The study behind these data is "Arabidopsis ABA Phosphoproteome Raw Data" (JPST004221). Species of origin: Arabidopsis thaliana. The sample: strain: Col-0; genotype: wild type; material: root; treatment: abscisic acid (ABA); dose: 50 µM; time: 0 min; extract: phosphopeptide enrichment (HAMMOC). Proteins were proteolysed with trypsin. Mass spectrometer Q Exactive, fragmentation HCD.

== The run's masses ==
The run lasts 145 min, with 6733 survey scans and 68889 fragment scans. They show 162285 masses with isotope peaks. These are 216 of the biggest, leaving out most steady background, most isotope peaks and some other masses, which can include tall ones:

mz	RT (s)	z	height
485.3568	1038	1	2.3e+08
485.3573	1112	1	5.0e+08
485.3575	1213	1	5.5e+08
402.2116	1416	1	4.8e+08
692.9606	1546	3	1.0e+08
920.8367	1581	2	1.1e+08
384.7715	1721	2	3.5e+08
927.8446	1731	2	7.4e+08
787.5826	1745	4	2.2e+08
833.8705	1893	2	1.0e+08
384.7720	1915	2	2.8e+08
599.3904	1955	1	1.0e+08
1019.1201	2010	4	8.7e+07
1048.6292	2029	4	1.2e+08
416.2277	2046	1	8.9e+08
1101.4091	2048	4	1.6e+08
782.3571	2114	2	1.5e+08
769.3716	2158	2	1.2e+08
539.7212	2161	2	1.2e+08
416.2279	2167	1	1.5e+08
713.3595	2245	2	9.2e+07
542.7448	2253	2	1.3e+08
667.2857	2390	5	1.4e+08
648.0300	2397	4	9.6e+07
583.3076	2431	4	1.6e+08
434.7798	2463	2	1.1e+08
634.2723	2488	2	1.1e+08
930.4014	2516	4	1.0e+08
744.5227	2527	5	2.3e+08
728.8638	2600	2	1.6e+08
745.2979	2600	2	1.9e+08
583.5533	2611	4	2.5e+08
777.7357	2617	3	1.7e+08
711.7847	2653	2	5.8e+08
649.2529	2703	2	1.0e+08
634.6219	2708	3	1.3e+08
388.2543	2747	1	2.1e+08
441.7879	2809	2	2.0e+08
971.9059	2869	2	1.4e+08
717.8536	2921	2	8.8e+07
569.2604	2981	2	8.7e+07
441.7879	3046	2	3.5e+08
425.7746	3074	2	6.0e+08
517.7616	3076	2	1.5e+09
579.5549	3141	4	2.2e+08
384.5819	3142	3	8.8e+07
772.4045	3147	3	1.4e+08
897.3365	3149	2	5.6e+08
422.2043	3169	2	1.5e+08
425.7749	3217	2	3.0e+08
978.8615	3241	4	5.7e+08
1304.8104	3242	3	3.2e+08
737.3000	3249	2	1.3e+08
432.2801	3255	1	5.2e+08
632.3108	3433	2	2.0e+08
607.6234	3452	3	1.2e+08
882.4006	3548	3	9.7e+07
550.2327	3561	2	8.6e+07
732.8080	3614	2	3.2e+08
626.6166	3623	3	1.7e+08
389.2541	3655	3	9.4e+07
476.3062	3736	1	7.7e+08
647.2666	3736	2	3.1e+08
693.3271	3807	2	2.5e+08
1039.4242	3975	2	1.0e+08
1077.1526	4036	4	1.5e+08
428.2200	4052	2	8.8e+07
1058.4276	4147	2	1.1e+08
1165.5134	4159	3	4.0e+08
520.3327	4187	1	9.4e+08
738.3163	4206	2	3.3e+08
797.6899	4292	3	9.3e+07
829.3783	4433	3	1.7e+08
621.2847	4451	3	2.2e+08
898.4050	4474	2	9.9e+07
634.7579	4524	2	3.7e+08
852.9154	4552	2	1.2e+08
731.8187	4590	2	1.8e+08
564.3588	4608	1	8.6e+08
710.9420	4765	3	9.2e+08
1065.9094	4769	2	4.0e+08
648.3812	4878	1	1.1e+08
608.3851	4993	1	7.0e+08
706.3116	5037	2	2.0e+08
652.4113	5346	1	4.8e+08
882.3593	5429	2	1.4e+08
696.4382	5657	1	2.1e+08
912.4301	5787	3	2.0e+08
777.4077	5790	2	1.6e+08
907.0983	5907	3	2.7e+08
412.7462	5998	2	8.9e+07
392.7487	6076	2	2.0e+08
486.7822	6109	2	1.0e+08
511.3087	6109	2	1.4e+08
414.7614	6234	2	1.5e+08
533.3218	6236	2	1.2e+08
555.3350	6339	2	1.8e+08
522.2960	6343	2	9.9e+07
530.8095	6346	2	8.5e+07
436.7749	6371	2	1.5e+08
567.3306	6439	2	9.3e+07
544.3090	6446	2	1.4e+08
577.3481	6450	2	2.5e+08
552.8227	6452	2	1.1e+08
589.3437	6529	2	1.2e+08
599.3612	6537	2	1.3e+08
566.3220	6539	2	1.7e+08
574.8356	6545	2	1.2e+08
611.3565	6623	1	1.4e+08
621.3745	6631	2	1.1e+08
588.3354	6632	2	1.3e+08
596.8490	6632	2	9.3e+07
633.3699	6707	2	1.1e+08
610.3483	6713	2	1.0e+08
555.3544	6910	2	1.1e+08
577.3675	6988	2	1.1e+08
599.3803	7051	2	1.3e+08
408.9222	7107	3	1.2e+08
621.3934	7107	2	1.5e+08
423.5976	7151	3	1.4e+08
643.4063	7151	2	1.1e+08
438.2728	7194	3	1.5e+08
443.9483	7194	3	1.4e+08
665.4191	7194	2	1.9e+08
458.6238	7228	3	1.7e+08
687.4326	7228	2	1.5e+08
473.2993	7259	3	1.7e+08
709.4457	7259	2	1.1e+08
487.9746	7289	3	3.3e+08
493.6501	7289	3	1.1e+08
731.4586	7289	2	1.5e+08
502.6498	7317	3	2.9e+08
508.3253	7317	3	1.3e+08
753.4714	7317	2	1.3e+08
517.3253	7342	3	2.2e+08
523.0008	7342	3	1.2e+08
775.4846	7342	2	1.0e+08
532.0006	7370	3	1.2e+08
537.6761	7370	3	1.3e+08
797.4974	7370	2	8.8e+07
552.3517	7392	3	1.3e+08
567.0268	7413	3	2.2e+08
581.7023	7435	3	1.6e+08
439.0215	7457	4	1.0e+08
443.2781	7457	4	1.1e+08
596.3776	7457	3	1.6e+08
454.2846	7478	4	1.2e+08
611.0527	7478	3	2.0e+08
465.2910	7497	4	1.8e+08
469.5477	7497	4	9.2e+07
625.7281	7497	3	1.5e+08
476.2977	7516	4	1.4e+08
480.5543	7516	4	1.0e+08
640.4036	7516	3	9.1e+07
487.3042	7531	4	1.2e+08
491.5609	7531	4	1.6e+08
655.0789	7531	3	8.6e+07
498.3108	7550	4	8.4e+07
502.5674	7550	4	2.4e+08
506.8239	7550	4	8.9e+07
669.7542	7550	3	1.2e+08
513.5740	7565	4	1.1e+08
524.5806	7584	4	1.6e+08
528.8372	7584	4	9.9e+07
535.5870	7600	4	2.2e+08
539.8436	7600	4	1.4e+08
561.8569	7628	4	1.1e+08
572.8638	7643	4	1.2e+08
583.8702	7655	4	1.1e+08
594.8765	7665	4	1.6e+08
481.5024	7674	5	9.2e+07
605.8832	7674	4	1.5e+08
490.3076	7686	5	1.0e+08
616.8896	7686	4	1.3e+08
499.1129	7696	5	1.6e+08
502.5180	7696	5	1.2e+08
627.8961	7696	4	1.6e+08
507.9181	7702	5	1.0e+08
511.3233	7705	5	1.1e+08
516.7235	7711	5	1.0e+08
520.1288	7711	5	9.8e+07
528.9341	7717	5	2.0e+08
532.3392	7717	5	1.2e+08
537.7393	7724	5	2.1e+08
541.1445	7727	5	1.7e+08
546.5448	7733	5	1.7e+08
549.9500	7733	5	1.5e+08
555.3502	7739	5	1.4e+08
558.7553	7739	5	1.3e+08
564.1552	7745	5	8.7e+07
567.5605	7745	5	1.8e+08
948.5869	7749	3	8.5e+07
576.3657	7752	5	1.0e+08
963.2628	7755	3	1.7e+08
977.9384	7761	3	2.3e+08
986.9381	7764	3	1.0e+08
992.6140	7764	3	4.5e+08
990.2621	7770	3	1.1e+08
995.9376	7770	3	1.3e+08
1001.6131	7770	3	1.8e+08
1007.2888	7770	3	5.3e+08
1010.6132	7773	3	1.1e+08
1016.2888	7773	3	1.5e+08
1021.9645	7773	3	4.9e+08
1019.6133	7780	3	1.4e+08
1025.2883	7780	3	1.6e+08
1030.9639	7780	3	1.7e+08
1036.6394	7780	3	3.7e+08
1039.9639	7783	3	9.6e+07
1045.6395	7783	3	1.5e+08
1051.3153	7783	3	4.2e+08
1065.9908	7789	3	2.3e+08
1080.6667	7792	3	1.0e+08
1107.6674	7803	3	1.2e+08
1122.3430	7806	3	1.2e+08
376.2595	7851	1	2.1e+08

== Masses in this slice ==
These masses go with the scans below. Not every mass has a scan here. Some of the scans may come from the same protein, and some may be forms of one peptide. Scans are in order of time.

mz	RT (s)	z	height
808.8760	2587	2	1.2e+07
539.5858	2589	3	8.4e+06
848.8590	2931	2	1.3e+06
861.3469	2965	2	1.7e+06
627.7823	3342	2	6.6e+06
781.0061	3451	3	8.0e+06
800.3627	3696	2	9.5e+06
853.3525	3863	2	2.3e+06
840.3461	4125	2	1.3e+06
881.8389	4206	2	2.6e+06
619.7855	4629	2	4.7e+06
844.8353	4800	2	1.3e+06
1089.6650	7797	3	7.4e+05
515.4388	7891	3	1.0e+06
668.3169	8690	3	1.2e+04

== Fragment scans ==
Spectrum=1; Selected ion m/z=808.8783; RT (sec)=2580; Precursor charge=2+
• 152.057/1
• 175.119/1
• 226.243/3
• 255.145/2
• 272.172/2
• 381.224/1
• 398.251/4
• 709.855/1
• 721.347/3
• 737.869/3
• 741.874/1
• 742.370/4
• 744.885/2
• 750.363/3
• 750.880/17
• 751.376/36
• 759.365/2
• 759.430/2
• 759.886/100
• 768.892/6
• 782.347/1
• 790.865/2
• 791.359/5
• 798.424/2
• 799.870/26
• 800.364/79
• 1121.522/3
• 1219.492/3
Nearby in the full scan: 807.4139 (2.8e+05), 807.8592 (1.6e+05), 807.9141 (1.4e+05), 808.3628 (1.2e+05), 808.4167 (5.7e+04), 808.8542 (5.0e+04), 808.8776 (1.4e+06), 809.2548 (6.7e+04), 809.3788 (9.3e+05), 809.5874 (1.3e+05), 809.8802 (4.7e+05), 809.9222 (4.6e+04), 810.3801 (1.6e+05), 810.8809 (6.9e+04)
Peak annotations: 175.119 (y1 +R) | 272.172 (y2 +P) | 721.347 (y7) | 1219.492 (y11) | 398.251 (b3 +QLR) | 255.145 (y2-17) | 1121.522 (y11-98) | 381.224 (b3-17) | 791.359 (b6-18) | 798.424 (b7-98) | 759.886 (parent-98^2+) | 799.870 (parent-18^2+) | 800.364 (parent-17^2+)
Likeliest peptide: QLRPS(ph)FSSSSSTPR
Reliability: uncertain, 50%
Other possibilities: QLRPSFS(ph)SSSSTPR [outside chance, 35%]
The fragments leave the site open.

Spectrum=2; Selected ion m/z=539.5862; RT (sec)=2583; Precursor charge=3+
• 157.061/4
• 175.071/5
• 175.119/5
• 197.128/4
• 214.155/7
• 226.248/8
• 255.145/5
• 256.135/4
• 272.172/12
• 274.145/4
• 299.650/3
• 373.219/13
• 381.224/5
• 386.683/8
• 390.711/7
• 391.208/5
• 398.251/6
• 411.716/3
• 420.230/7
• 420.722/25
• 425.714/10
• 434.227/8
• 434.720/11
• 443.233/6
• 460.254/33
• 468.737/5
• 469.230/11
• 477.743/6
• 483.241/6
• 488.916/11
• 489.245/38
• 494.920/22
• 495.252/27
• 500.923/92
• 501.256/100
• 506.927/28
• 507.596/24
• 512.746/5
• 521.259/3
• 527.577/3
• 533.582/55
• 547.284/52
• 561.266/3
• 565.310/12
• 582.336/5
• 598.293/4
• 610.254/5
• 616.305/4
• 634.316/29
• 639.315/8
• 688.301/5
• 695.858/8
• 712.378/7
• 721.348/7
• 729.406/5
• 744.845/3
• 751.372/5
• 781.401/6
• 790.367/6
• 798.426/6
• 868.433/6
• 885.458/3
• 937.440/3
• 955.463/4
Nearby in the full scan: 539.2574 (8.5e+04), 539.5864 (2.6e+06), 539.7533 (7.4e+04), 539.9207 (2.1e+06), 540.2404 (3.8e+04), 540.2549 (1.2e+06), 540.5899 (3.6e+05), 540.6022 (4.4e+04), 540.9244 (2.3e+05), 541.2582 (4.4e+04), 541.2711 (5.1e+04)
Peak annotations: 175.119 (y1 +R) | 272.172 (y2 +P) | 373.219 (y3 +T) | 460.254 (y4 +S) | 547.284 (y5 +S) | 274.145 (y5^2+) | 634.316 (y6 +S) | 721.348 (y7 +S) | 610.254 (y11^2+) | 688.301 (y12^2+ +R) | 744.845 (y13^2+ +L) | 398.251 (b3 +QLR) | 582.336 (b5 +PS) | 729.406 (b6 +F) | 255.145 (y2-17) | 616.305 (y6-18) | 790.367 (y8-98) | 937.440 (y9-98) | 561.266 (y11-98^2+) | 639.315 (y12-98^2+) | 695.858 (y13-98^2+) | 381.224 (b3-17) | 565.310 (b5-17) | 712.378 (b6-17) | 798.426 (b7-98) | 885.458 (b8-98) | 214.155 (a2) | 506.927 (parent-98^3+) | 533.582 (parent-18^3+) | 157.061 (internal-SS-18) | 175.071 (internal-SS)
Likeliest peptide: QLRPSFS(ph)SSSSTPR
Reliability: probable, 95%
Other possibilities: n/a

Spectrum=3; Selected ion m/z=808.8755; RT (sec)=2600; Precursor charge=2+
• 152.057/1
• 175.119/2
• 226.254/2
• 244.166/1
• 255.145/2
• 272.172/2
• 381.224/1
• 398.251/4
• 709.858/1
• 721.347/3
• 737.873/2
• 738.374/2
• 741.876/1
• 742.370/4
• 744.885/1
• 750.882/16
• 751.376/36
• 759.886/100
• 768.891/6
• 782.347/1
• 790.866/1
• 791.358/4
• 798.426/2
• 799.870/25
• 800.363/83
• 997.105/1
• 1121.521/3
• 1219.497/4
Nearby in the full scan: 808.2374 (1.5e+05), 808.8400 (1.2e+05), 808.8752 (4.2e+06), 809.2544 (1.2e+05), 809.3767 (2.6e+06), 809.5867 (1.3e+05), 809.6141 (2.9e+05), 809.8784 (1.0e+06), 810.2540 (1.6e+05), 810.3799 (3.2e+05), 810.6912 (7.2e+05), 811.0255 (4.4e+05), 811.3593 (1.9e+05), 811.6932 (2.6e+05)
The same neutral mass as scan 2, at another charge and at about the same time. A modification may sit on another residue here, which would move the fragments between the two sites. Recurring here: scan 2's b3, y1, y2 and y7.
Peak annotations: 175.119 (y1 +R) | 272.172 (y2 +P) | 721.347 (y7) | 1219.497 (y11) | 398.251 (b3 +QLR) | 255.145 (y2-17) | 1121.521 (y11-98) | 381.224 (b3-17) | 791.358 (b6-18) | 798.426 (b7-98) | 759.886 (parent-98^2+) | 799.870 (parent-18^2+) | 800.363 (parent-17^2+)
Likeliest peptide: QLRPS(ph)FSSSSSTPR
Reliability: uncertain, 50%
Other possibilities: QLRPSFS(ph)SSSSTPR [outside chance, 35%]
The fragments leave the site open.

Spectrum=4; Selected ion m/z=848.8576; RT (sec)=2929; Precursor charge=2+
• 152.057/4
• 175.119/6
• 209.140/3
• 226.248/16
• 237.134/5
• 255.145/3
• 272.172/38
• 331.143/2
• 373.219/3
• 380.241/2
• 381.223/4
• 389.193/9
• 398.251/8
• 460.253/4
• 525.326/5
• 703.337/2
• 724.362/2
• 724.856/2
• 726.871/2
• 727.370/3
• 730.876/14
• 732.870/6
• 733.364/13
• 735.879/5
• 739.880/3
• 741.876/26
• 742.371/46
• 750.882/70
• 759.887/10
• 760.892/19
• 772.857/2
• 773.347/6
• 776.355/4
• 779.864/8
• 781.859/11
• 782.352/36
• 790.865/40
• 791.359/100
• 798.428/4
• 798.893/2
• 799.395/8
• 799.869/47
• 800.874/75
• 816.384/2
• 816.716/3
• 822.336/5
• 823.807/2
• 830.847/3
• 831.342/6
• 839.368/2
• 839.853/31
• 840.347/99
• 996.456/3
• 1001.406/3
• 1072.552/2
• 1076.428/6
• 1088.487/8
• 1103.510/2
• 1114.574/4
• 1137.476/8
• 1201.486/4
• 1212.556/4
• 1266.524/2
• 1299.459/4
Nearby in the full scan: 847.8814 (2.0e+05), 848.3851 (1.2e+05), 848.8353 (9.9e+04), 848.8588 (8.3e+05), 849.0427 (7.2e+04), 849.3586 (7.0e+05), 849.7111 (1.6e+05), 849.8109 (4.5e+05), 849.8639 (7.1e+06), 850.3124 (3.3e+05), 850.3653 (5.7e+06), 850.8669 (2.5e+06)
Peak annotations: 175.119 (y1 +R) | 272.172 (y2 +P) | 373.219 (y3 +T) | 460.253 (y4 +S) | 1299.459 (y11) | 398.251 (b3 +QLR) | 255.145 (y2-17) | 703.337 (y7-98) | 1201.486 (y11-98) | 380.241 (b3-18) | 381.223 (b3-17) | 791.359 (b6-18) | 798.428 (b7-98) | 799.869 (parent-98^2+) | 839.853 (parent-18^2+) | 840.347 (parent-17^2+)
Likeliest peptide: QLRPS(ph)FSSSS(ph)STPR
Reliability: outside chance, 25%
Other possibilities: QLRPS(ph)FSS(ph)SSSTPR [outside chance, 15%]; QLRPSFS(ph)SSS(ph)STPR [outside chance, 15%]; QLRPS(ph)FSSS(ph)SSTPR [outside chance, 10%]
The fragments leave the site open.

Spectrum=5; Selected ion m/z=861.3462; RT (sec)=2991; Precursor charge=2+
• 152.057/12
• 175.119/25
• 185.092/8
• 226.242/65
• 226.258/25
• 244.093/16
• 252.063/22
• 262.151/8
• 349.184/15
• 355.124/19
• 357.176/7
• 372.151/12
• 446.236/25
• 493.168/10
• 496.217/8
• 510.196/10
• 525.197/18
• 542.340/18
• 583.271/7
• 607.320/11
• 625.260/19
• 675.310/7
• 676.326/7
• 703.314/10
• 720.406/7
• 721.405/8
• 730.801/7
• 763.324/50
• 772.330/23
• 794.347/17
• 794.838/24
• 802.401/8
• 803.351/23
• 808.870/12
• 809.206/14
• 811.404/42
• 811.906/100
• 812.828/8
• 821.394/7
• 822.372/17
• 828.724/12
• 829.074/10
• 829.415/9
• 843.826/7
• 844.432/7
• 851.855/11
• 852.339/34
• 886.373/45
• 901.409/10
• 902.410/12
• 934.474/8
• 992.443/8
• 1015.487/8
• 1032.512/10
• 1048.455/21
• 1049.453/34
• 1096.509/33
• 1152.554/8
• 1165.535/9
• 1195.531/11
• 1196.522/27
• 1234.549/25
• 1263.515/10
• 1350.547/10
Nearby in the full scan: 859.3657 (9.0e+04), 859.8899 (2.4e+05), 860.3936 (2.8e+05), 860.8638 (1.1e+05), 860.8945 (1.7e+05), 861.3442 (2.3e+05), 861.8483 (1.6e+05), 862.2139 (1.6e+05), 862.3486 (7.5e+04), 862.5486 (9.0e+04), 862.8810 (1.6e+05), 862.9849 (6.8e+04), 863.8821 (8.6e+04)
Peak annotations: 175.119 (y1 +R) | 262.151 (y2 +S) | 349.184 (y3 +S) | 496.217 (y4 +M(ox)) | 625.260 (y5 +E) | 772.330 (y6 +F) | 886.373 (y7 +N) | 1096.509 (y9 +PI) | 1263.515 (y10 +S(ph)) | 1350.547 (y11 +S) | 244.093 (b2 +QD) | 372.151 (b3 +Q) | 822.372 (y7-64) | 1032.512 (y9-64) | 1165.535 (y10-98) | 583.271 (y10-98^2+) | 730.801 (y12-18^2+) | 355.124 (b3-17) | 852.339 (parent-18^2+)
Likeliest peptide: QDQSS(ph)PINFEM(ox)SSR
Reliability: secure, 99%
Other possibilities: n/a

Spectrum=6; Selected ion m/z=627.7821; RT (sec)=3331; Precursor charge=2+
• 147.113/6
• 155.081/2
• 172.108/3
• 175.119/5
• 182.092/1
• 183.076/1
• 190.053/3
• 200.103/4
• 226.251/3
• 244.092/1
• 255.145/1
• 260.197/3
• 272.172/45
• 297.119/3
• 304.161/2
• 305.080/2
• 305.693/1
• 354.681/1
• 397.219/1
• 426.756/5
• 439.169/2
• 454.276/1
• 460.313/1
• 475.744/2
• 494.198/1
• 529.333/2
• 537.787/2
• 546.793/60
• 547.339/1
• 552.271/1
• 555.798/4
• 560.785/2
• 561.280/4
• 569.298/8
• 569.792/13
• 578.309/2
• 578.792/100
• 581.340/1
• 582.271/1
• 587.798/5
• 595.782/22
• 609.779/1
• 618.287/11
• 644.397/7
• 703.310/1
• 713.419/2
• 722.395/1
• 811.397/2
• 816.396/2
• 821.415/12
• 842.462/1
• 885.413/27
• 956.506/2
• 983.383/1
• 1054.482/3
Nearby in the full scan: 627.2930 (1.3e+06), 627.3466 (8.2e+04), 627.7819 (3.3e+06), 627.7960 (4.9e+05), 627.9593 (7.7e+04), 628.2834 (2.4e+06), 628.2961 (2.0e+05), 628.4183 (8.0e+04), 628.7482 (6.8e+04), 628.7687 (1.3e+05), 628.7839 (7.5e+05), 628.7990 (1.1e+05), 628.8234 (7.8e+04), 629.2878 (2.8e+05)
Peak annotations: 175.119 (y1 +R) | 272.172 (y2 +P) | 439.169 (y3 +S(ph)) | 354.681 (y5^2+ +RL) | 475.744 (y7^2+ +LE) | 190.053 (b1 +(ac)-M(ox)) | 305.080 (b2 +D) | 703.310 (b5 +LER) | 816.396 (b6 +L) | 983.383 (b7 +S(ph)) | 255.145 (y2-17) | 454.276 (y4-98) | 305.693 (y5-98^2+) | 426.756 (y7-98^2+) | 885.413 (b7-98) | 578.792 (parent-98^2+) | 595.782 (parent-64^2+)
Likeliest peptide: (ac)-M(ox)DLERLS(ph)PR
Reliability: secure, 99%
Other possibilities: n/a

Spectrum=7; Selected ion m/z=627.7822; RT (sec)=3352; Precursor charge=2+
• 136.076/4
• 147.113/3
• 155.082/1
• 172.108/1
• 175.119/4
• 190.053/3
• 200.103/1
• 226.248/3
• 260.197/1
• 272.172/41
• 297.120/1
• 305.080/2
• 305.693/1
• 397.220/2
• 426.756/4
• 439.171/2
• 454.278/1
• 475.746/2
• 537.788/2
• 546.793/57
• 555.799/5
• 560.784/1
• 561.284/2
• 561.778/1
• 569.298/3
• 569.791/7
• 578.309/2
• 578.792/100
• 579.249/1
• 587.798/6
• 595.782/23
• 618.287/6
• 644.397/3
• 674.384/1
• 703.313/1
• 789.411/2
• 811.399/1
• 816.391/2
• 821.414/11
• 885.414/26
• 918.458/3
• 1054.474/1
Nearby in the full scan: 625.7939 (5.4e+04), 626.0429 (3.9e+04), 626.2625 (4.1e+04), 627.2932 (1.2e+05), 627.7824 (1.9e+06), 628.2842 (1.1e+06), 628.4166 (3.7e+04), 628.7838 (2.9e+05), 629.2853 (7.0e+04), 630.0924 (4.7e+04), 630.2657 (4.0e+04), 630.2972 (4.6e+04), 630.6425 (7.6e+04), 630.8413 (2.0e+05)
Same precursor as scan 6 and at about the same time. The peaks in common include scan 6's b1, b2, b5, b6, y1, y2, y3 and y7^2+.
Peak annotations: 175.119 (y1 +R) | 272.172 (y2 +P) | 439.171 (y3 +S(ph)) | 475.746 (y7^2+) | 190.053 (b1 +(ac)-M(ox)) | 305.080 (b2 +D) | 703.313 (b5 +LER) | 816.391 (b6 +L) | 454.278 (y4-98) | 305.693 (y5-98^2+) | 426.756 (y7-98^2+) | 885.414 (b7-98) | 578.792 (parent-98^2+) | 595.782 (parent-64^2+)
Likeliest peptide: (ac)-M(ox)DLERLS(ph)PR
Reliability: secure, 99%
Other possibilities: n/a

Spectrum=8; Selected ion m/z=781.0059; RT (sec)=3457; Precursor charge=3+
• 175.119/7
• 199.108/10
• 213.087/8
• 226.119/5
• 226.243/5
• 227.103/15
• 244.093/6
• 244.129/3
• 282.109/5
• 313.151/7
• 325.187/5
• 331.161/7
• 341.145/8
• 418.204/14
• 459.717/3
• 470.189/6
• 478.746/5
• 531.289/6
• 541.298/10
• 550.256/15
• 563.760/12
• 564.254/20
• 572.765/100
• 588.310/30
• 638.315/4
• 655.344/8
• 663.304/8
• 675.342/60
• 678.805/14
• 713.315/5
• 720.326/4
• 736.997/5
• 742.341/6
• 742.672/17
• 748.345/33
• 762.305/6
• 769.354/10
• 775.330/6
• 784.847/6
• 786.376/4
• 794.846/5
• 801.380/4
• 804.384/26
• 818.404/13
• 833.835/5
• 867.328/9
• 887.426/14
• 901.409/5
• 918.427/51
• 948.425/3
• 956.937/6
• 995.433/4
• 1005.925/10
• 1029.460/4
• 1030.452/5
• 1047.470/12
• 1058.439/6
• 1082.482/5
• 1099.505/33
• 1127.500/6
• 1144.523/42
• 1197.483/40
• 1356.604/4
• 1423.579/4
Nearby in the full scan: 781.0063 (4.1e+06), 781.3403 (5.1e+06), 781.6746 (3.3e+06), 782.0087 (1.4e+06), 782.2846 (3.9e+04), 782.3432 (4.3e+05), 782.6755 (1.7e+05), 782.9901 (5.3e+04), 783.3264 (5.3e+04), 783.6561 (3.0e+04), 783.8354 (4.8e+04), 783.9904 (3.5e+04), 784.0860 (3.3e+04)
Peak annotations: 175.119 (y1 +R) | 418.204 (y3 +NE) | 531.289 (y4 +I) | 588.310 (y5 +G) | 675.342 (y6 +S) | 804.384 (y7 +E) | 918.427 (y8 +N) | 459.717 (y8^2+) | 1047.470 (y9 +E) | 1144.523 (y10 +P) | 572.765 (y10^2+) | 1356.604 (y12 +PD) | 678.805 (y12^2+) | 762.305 (y13^2+ +S(ph)) | 1005.925 (y17^2+) | 331.161 (b3 +SDK) | 541.298 (b5 +PL) | 655.344 (b6 +N) | 818.404 (b7 +Y) | 1197.483 (b10 +S(ph)PD) | 1423.579 (b12 +PE) | 833.835 (b14^2+ +NE) | 786.376 (y7-18) | 901.409 (y8-17) | 1029.460 (y9-18) | 1030.452 (y9-17) | 563.760 (y10-18^2+) | 564.254 (y10-17^2+) | 713.315 (y13-98^2+) | 794.846 (y14-98^2+) | 956.937 (y17-98^2+) | 313.151 (b3-18) | 638.315 (b6-17) | 801.380 (b7-17) | 887.426 (b8-98) | 1099.505 (b10-98) | 550.256 (b10-98^2+) | 663.304 (b12-98^2+) | 720.326 (b13-98^2+) | 784.847 (b14-98^2+) | 748.345 (parent-98^3+) | 775.330 (parent-17^3+) | 199.108 (internal-PE-28) | 213.087 (internal-PD) | 227.103 (internal-PE) | 244.093 (internal-EN) | 244.129 (internal-DK) | 325.187 (internal-PLN) | 341.145 (internal-PEN) | 470.189 (internal-PENE)
Likeliest peptide: SDKPLNYS(ph)PDPENESGINER
Reliability: secure, 99%
Other possibilities: n/a

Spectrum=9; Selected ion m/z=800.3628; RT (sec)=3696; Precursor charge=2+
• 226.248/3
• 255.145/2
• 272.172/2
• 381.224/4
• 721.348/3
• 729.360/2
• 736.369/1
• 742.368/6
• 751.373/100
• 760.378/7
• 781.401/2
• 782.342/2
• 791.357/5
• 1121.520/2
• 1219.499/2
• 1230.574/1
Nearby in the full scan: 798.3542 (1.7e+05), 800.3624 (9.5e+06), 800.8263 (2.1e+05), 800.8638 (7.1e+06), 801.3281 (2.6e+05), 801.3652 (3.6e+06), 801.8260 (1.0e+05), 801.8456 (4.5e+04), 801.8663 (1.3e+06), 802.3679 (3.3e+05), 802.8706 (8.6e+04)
Peak annotations: 272.172 (y2 +PR) | 721.348 (y7) | 1219.499 (y11) | 381.224 (b3 +(pyro)-QLR) | 255.145 (y2-17) | 1121.520 (y11-98) | 781.401 (b7-98) | 1230.574 (b12-98) | 751.373 (parent-98^2+) | 791.357 (parent-18^2+)
Likeliest peptide: (pyro)-QLRPS(ph)FSSSSSTPR
Reliability: outside chance, 35%
Other possibilities: (pyro)-QLRPSFS(ph)SSSSTPR [outside chance, 20%]
The fragments leave the site open.

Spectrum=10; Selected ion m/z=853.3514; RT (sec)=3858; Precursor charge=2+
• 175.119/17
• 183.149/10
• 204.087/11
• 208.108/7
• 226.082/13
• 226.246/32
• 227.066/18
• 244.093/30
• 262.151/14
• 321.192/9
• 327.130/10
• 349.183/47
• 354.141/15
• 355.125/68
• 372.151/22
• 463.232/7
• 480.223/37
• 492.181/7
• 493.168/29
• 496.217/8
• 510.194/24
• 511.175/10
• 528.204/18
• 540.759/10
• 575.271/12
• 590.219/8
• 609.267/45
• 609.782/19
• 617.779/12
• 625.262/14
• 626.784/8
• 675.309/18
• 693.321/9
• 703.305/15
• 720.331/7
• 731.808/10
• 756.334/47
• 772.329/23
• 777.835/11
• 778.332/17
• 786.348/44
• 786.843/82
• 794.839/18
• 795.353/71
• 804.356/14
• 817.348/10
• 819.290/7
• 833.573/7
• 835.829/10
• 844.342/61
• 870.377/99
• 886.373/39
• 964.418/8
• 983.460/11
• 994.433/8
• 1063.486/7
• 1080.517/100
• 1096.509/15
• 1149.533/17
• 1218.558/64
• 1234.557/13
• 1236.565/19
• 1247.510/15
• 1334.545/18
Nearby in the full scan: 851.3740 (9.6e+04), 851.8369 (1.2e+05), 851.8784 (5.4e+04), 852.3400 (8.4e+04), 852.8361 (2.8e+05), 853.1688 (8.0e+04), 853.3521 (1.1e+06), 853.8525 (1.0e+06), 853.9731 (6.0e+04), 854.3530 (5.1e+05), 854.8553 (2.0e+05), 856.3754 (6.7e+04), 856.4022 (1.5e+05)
Relative to scan 5, this peptide measures about 15.99 Da lighter. Shared peaks include that scan's b2, b3, y1, y2 and y3. Moved by the same mass: scan 5's y4 to 480.223, y5 to 609.267, y6 to 756.334, y7 to 870.377, y9 to 1080.517.
Peak annotations: 175.119 (y1 +R) | 262.151 (y2 +S) | 349.183 (y3 +S) | 480.223 (y4 +M) | 609.267 (y5 +E) | 756.334 (y6 +F) | 870.377 (y7 +N) | 983.460 (y8 +I) | 1080.517 (y9 +P) | 540.759 (y9^2+) | 1247.510 (y10 +S(ph)) | 1334.545 (y11 +S) | 731.808 (y12^2+ +Q) | 244.093 (b2 +QD) | 372.151 (b3 +Q) | 1063.486 (y9-17) | 1149.533 (y10-98) | 575.271 (y10-98^2+) | 1236.565 (y11-98) | 226.082 (b2-18) | 227.066 (b2-17) | 354.141 (b3-18) | 355.125 (b3-17) | 528.204 (b5-98) | 625.262 (b6-98) | 819.290 (b7-17) | 804.356 (parent-98^2+) | 844.342 (parent-18^2+)
Likeliest peptide: QDQSS(ph)PINFEMSSR
Reliability: secure, 99%
Other possibilities: n/a

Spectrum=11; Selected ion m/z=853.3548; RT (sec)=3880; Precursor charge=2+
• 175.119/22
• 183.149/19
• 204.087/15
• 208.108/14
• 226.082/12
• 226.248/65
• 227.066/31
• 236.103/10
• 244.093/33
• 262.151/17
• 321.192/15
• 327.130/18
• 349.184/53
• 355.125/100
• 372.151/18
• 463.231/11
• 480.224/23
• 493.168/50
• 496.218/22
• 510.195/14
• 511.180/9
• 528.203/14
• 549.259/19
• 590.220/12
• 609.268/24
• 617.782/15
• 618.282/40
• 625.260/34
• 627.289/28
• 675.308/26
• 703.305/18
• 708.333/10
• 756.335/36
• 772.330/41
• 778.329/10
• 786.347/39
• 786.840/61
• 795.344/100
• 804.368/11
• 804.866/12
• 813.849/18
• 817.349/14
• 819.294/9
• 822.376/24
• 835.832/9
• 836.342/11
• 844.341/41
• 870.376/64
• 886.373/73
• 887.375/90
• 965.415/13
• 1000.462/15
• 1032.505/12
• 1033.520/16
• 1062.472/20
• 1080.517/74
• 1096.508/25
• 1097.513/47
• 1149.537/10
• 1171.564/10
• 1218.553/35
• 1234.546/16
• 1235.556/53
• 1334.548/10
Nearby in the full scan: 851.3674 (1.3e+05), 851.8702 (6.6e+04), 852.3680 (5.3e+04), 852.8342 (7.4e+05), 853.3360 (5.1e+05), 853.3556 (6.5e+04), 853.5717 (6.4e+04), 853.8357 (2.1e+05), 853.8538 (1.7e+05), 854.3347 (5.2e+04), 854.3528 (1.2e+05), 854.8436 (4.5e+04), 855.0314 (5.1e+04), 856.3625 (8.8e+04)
Same precursor as scan 10 and at about the same time. Shared peaks include that scan's y2, y3, y4, y5, y6, y7, y9 and y11.
Peak annotations: 175.119 (y1 +R) | 262.151 (y2 +S) | 349.184 (y3 +S) | 480.224 (y4 +M) | 609.268 (y5 +E) | 756.335 (y6 +F) | 870.376 (y7 +N) | 1080.517 (y9 +PI) | 1334.548 (y11 +SS(ph)) | 244.093 (b2 +QD) | 372.151 (b3 +Q) | 1149.537 (y10-98) | 226.082 (b2-18) | 227.066 (b2-17) | 355.125 (b3-17) | 528.203 (b5-98) | 625.260 (b6-98) | 819.294 (b7-17) | 804.368 (parent-98^2+) | 844.341 (parent-18^2+) | 804.866 (parent-98^2+ M+1)
Likeliest peptide: QDQSS(ph)PINFEMSSR
Reliability: probable, 85%
Other possibilities: QDQS(ph)SPINFEMSSR [outside chance, 5%]
The fragments leave the site open.

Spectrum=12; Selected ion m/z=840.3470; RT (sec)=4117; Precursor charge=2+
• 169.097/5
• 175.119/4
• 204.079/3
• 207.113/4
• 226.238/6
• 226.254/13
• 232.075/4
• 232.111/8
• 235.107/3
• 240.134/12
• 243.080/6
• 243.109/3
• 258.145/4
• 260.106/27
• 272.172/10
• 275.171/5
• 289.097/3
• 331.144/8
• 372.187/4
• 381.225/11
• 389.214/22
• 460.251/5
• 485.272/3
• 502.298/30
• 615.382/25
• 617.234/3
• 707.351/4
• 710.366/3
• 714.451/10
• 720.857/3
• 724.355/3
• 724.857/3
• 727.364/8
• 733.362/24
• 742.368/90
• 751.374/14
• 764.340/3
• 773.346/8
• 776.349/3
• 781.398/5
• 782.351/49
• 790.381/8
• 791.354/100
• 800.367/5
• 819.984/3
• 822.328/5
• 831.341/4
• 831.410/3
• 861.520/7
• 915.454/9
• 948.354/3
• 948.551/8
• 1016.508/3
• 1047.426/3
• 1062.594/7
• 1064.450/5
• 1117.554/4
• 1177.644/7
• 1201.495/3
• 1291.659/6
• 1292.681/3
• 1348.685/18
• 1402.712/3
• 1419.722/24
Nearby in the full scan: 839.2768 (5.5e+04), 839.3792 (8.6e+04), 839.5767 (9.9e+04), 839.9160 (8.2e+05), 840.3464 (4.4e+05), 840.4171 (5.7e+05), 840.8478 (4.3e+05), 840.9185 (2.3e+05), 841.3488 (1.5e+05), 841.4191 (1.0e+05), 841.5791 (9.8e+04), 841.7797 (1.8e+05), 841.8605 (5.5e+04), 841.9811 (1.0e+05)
Peak annotations: 175.119 (y1 +R) | 272.172 (y2 +P) | 460.251 (y4 +ST) | 381.225 (b3 +(pyro)-QLR) | 790.381 (y8-98) | 1201.495 (y11-98) | 207.113 (b2-18) | 781.398 (b7-98) | 791.354 (parent-98^2+) | 831.341 (parent-18^2+)
Likeliest peptide: (pyro)-QLRPS(ph)FSSSS(ph)STPR
Reliability: outside chance, 25%
Other possibilities: (pyro)-QLRPS(ph)FSSS(ph)SSTPR [outside chance, 20%]; (pyro)-QLRPS(ph)FSS(ph)SSSTPR [outside chance, 20%]; (pyro)-QLRPSFS(ph)SSS(ph)STPR [outside chance, 5%]
The fragments leave the site open.
Probably mixed in: VC(cam)AGNDNSFVILNQK/2 at m/z 839.92, with 260.106 (b2) | 275.171 (y2) | 331.144 (b3) | 389.214 (y3) | 502.298 (y4) | 615.382 (y5) | 617.234 (b6) | 714.451 (y6) | 861.520 (y7) | 948.551 (y8) | 1062.594 (y9) | 1064.450 (b10) | 1291.659 (y11) | 1348.685 (y12) | 1419.722 (y13)

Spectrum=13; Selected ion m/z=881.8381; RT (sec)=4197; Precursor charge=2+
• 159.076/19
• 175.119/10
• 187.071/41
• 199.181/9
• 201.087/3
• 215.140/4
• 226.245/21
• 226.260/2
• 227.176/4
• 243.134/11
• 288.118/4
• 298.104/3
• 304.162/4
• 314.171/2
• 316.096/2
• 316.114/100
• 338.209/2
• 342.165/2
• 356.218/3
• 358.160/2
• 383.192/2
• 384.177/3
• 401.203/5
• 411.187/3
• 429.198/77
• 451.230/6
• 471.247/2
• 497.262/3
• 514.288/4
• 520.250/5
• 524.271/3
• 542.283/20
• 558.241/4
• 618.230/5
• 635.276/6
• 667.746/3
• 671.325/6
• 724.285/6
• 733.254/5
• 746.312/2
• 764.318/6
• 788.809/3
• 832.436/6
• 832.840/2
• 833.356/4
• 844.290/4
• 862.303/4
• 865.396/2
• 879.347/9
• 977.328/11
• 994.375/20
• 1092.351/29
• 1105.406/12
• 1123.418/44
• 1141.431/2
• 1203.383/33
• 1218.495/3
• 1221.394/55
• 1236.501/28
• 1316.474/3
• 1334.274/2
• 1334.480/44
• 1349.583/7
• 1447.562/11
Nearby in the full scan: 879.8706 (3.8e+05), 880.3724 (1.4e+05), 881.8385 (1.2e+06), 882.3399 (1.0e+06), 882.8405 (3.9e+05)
Peak annotations: 175.119 (y1 +R) | 304.162 (y2 +E) | 451.230 (y3 +F) | 618.230 (y4 +S(ph)) | 733.254 (y5 +D) | 862.303 (y6 +E) | 977.328 (y7 +D) | 1092.351 (y8 +D) | 1221.394 (y9 +E) | 1334.480 (y10 +I) | 667.746 (y10^2+) | 1447.562 (y11 +L) | 724.285 (y11^2+) | 788.809 (y12^2+ +E) | 187.071 (b2 +DA) | 316.114 (b3 +E) | 429.198 (b4 +L) | 542.283 (b5 +I) | 671.325 (b6 +E) | 520.250 (y4-98) | 635.276 (y5-98) | 764.318 (y6-98) | 844.290 (y6-18) | 879.347 (y7-98) | 994.375 (y8-98) | 1123.418 (y9-98) | 1203.383 (y9-18) | 1236.501 (y10-98) | 1316.474 (y10-18) | 1349.583 (y11-98) | 298.104 (b3-18) | 411.187 (b4-18) | 524.271 (b5-18) | 159.076 (a2) | 288.118 (a3) | 401.203 (a4) | 514.288 (a5) | 199.181 (internal-LI-28) | 201.087 (internal-AE) | 215.140 (internal-EL-28) | 227.176 (internal-LI) | 243.134 (internal-EL) | 314.171 (internal-AEL) | 338.209 (internal-ELI-18) | 356.218 (internal-ELI) | 358.160 (internal-IED) | 471.247 (internal-LIED)
Likeliest peptide: DAELIEDDEDS(ph)FER
Reliability: secure, 99%
Other possibilities: n/a

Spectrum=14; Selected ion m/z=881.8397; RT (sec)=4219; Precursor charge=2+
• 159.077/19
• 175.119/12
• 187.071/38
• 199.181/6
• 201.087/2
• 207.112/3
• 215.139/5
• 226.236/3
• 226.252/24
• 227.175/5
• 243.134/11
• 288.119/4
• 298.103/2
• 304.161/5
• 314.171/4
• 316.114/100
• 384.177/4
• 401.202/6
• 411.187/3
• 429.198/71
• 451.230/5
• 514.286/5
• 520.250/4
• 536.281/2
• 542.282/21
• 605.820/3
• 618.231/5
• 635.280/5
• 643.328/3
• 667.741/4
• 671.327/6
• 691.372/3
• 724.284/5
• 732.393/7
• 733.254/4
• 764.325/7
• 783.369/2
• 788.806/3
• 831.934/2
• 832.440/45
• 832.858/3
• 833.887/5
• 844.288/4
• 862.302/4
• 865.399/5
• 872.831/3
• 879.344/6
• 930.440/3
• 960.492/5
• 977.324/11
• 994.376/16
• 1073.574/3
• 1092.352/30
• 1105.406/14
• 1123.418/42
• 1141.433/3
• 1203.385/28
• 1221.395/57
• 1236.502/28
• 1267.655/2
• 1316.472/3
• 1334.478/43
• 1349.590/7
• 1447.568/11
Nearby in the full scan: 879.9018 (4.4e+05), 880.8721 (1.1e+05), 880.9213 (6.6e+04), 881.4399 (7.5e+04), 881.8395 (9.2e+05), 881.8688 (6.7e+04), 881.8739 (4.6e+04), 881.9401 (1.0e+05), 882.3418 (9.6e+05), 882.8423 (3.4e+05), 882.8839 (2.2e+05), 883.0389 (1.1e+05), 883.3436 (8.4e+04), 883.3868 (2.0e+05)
Same precursor as scan 13 and at about the same time. Recurring here: scan 13's y7, y8, y9, y10, y10^2+, y11, y11^2+ and y12^2+.
Peak annotations: 175.119 (y1 +R) | 304.161 (y2 +E) | 451.230 (y3 +F) | 618.231 (y4 +S(ph)) | 733.254 (y5 +D) | 862.302 (y6 +E) | 977.324 (y7 +D) | 1092.352 (y8 +D) | 1221.395 (y9 +E) | 1334.478 (y10 +I) | 667.741 (y10^2+) | 1447.568 (y11 +L) | 724.284 (y11^2+) | 788.806 (y12^2+ +E) | 187.071 (b2 +DA) | 316.114 (b3 +E) | 429.198 (b4 +L) | 542.282 (b5 +I) | 671.327 (b6 +E) | 520.250 (y4-98) | 635.280 (y5-98) | 764.325 (y6-98) | 844.288 (y6-18) | 879.344 (y7-98) | 994.376 (y8-98) | 1123.418 (y9-98) | 1203.385 (y9-18) | 1236.502 (y10-98) | 1316.472 (y10-18) | 1349.590 (y11-98) | 298.103 (b3-18) | 411.187 (b4-18) | 159.077 (a2) | 288.119 (a3) | 401.202 (a4) | 514.286 (a5) | 643.328 (a6) | 832.858 (parent-98^2+) | 872.831 (parent-18^2+) | 199.181 (internal-LI-28) | 201.087 (internal-AE) | 215.139 (internal-EL-28) | 227.175 (internal-LI) | 243.134 (internal-EL) | 314.171 (internal-AEL)
Likeliest peptide: DAELIEDDEDS(ph)FER
Reliability: secure, 99%
Other possibilities: n/a

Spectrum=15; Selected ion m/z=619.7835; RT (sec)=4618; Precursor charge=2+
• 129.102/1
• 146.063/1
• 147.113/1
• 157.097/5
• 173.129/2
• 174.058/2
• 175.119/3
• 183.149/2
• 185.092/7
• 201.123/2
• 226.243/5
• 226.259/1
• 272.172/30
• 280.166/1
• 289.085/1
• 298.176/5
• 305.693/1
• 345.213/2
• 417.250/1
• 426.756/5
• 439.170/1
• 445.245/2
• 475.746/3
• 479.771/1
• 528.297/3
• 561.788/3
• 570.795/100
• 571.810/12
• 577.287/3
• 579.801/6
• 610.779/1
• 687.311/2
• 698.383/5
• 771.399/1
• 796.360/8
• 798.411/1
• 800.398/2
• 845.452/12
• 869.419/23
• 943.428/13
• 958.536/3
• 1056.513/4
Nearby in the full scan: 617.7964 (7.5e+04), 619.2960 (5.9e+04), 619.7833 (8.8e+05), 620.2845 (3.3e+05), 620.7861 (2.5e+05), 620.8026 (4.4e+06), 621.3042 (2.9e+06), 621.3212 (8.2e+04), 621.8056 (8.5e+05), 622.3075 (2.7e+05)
Compared with scan 6, this peptide measures about 16.00 Da lighter. Recurring here: that scan's y1, y2, y3 and y7^2+. Shifted by that mass: scan 6's b1 to 174.058, b2 to 289.085, b5 to 687.311, b6 to 800.398.
Peak annotations: 175.119 (y1 +R) | 272.172 (y2 +P) | 439.170 (y3 +S(ph)) | 475.746 (y7^2+) | 174.058 (b1 +(ac)-M) | 289.085 (b2 +D) | 687.311 (b5 +LER) | 800.398 (b6 +L) | 305.693 (y5-98^2+) | 426.756 (y7-98^2+) | 869.419 (b7-98) | 146.063 (a1) | 570.795 (parent-98^2+) | 610.779 (parent-18^2+)
Likeliest peptide: (ac)-MDLERLS(ph)PR
Reliability: secure, 99%
Other possibilities: n/a

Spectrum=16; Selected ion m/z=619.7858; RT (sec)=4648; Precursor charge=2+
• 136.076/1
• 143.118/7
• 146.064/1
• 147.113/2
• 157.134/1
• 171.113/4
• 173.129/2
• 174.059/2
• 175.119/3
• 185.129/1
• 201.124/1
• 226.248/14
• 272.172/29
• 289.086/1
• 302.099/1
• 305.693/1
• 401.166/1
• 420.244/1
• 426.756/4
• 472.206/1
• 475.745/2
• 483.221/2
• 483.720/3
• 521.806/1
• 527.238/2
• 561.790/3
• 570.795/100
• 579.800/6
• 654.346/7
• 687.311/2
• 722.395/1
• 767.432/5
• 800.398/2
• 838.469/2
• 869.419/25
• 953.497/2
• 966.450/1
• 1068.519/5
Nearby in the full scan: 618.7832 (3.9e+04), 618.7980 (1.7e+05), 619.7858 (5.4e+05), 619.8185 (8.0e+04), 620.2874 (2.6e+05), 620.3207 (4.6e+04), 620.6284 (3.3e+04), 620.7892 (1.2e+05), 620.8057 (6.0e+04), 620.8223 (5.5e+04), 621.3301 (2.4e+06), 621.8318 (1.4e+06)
Same precursor as scan 15. The peaks in common include scan 15's b1, b2, b5, b6, y1, y2 and y7^2+.
Peak annotations: 175.119 (y1 +R) | 272.172 (y2 +P) | 475.745 (y7^2+) | 174.059 (b1 +(ac)-M) | 289.086 (b2 +D) | 687.311 (b5 +LER) | 800.398 (b6 +L) | 305.693 (y5-98^2+) | 426.756 (y7-98^2+) | 869.419 (b7-98) | 146.064 (a1) | 570.795 (parent-98^2+)
Likeliest peptide: (ac)-MDLERLS(ph)PR
Reliability: secure, 99%
Other possibilities: n/a

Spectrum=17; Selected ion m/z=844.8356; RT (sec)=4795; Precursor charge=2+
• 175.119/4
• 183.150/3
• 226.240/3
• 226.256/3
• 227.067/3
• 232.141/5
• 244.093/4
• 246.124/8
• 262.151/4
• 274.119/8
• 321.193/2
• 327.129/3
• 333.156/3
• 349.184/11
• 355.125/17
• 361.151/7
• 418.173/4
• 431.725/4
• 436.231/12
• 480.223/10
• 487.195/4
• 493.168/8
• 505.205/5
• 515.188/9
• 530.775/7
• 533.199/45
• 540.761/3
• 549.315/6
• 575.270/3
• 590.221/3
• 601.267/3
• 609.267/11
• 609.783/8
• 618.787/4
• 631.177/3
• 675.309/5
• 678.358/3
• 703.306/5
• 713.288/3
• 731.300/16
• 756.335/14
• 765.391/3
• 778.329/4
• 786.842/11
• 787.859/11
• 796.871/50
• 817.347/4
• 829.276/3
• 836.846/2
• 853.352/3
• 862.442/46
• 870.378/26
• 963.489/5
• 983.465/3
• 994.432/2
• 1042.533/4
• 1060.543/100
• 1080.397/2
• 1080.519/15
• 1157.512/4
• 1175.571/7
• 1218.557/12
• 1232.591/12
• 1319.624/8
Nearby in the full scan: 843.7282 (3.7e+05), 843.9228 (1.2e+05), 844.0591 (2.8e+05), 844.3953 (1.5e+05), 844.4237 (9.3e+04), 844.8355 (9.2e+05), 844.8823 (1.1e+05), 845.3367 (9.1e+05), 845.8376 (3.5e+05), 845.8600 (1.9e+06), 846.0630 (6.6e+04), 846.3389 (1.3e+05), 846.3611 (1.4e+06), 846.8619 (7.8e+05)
Relative to scan 10, the neutral mass is about 17.03 Da lighter. Shared peaks include that scan's y3, y4, y5, y6, y7, y8, y9 and y9^2+. Moved by the same mass: that scan's b2 to 227.067, b3 to 355.125.
Peak annotations: 175.119 (y1 +R) | 262.151 (y2 +S) | 349.184 (y3 +S) | 480.223 (y4 +M) | 609.267 (y5 +E) | 756.335 (y6 +F) | 870.378 (y7 +N) | 983.465 (y8 +I) | 1080.519 (y9 +P) | 540.761 (y9^2+) | 227.067 (b2 +(pyro)-QD) | 355.125 (b3 +Q) | 1080.397 (b9) | 853.352 (y7-17) | 575.270 (y10-98^2+) | 618.787 (y11-98^2+) | 327.129 (a3)
Likeliest peptide: (pyro)-QDQSS(ph)PINFEMSSR
Reliability: probable, 95%
Other possibilities: n/a

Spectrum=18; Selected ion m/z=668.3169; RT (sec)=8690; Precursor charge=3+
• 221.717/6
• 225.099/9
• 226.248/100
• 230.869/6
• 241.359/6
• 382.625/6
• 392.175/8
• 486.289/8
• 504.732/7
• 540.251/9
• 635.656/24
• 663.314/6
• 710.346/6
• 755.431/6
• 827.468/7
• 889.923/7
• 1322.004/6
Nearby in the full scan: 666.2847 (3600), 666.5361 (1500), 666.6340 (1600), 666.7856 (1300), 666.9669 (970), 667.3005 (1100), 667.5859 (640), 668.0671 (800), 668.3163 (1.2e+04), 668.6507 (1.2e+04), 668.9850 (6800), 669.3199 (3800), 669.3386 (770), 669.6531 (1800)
Peak annotations: none
Likeliest peptide: not identified

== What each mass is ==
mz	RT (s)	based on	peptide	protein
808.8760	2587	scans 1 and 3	QLRPS(ph)FSSSSSTPR (site uncertain)	At5g40300
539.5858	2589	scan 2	QLRPSFS(ph)SSSSTPR	At5g40300
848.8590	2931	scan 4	QLRPS(ph)FSSSS(ph)STPR (only a guess)	At5g40300, if the peptide is right
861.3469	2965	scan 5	QDQSS(ph)PINFEM(ox)SSR	At5g40300
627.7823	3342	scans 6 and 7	(ac)-M(ox)DLERLS(ph)PR	POT8
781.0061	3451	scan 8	SDKPLNYS(ph)PDPENESGINER	POT8
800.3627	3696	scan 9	(pyro)-QLRPS(ph)FSSSSSTPR (only a guess)	At5g40300, if the peptide is right
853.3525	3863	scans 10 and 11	QDQSS(ph)PINFEMSSR	At5g40300
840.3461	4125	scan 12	(pyro)-QLRPS(ph)FSSSS(ph)STPR (only a guess)	At5g40300, if the peptide is right
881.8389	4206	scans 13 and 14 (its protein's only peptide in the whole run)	DAELIEDDEDS(ph)FER	At3g60850 (Q9LZX9) (rests on one peptide)
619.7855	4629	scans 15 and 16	(ac)-MDLERLS(ph)PR	POT8
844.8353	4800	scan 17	(pyro)-QDQSS(ph)PINFEMSSR	At5g40300
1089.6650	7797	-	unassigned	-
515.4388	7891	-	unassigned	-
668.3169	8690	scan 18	unassigned	-

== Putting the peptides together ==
- Scans 1, 2, 3, 5, 10, 11 and 17: 2 peptides of CASP-like protein 4A1 (At5g40300, Q9FNE8). These scans cover residues 21-34 and 98-111 of its 270 residues. Scans 4, 9 and 12 may belong here too.
- Scans 6, 7, 8, 15 and 16: 2 peptides of Potassium transporter 8 (POT8, Q9M7J9). These scans cover residues 1-9 and 630-649 of its 781 residues.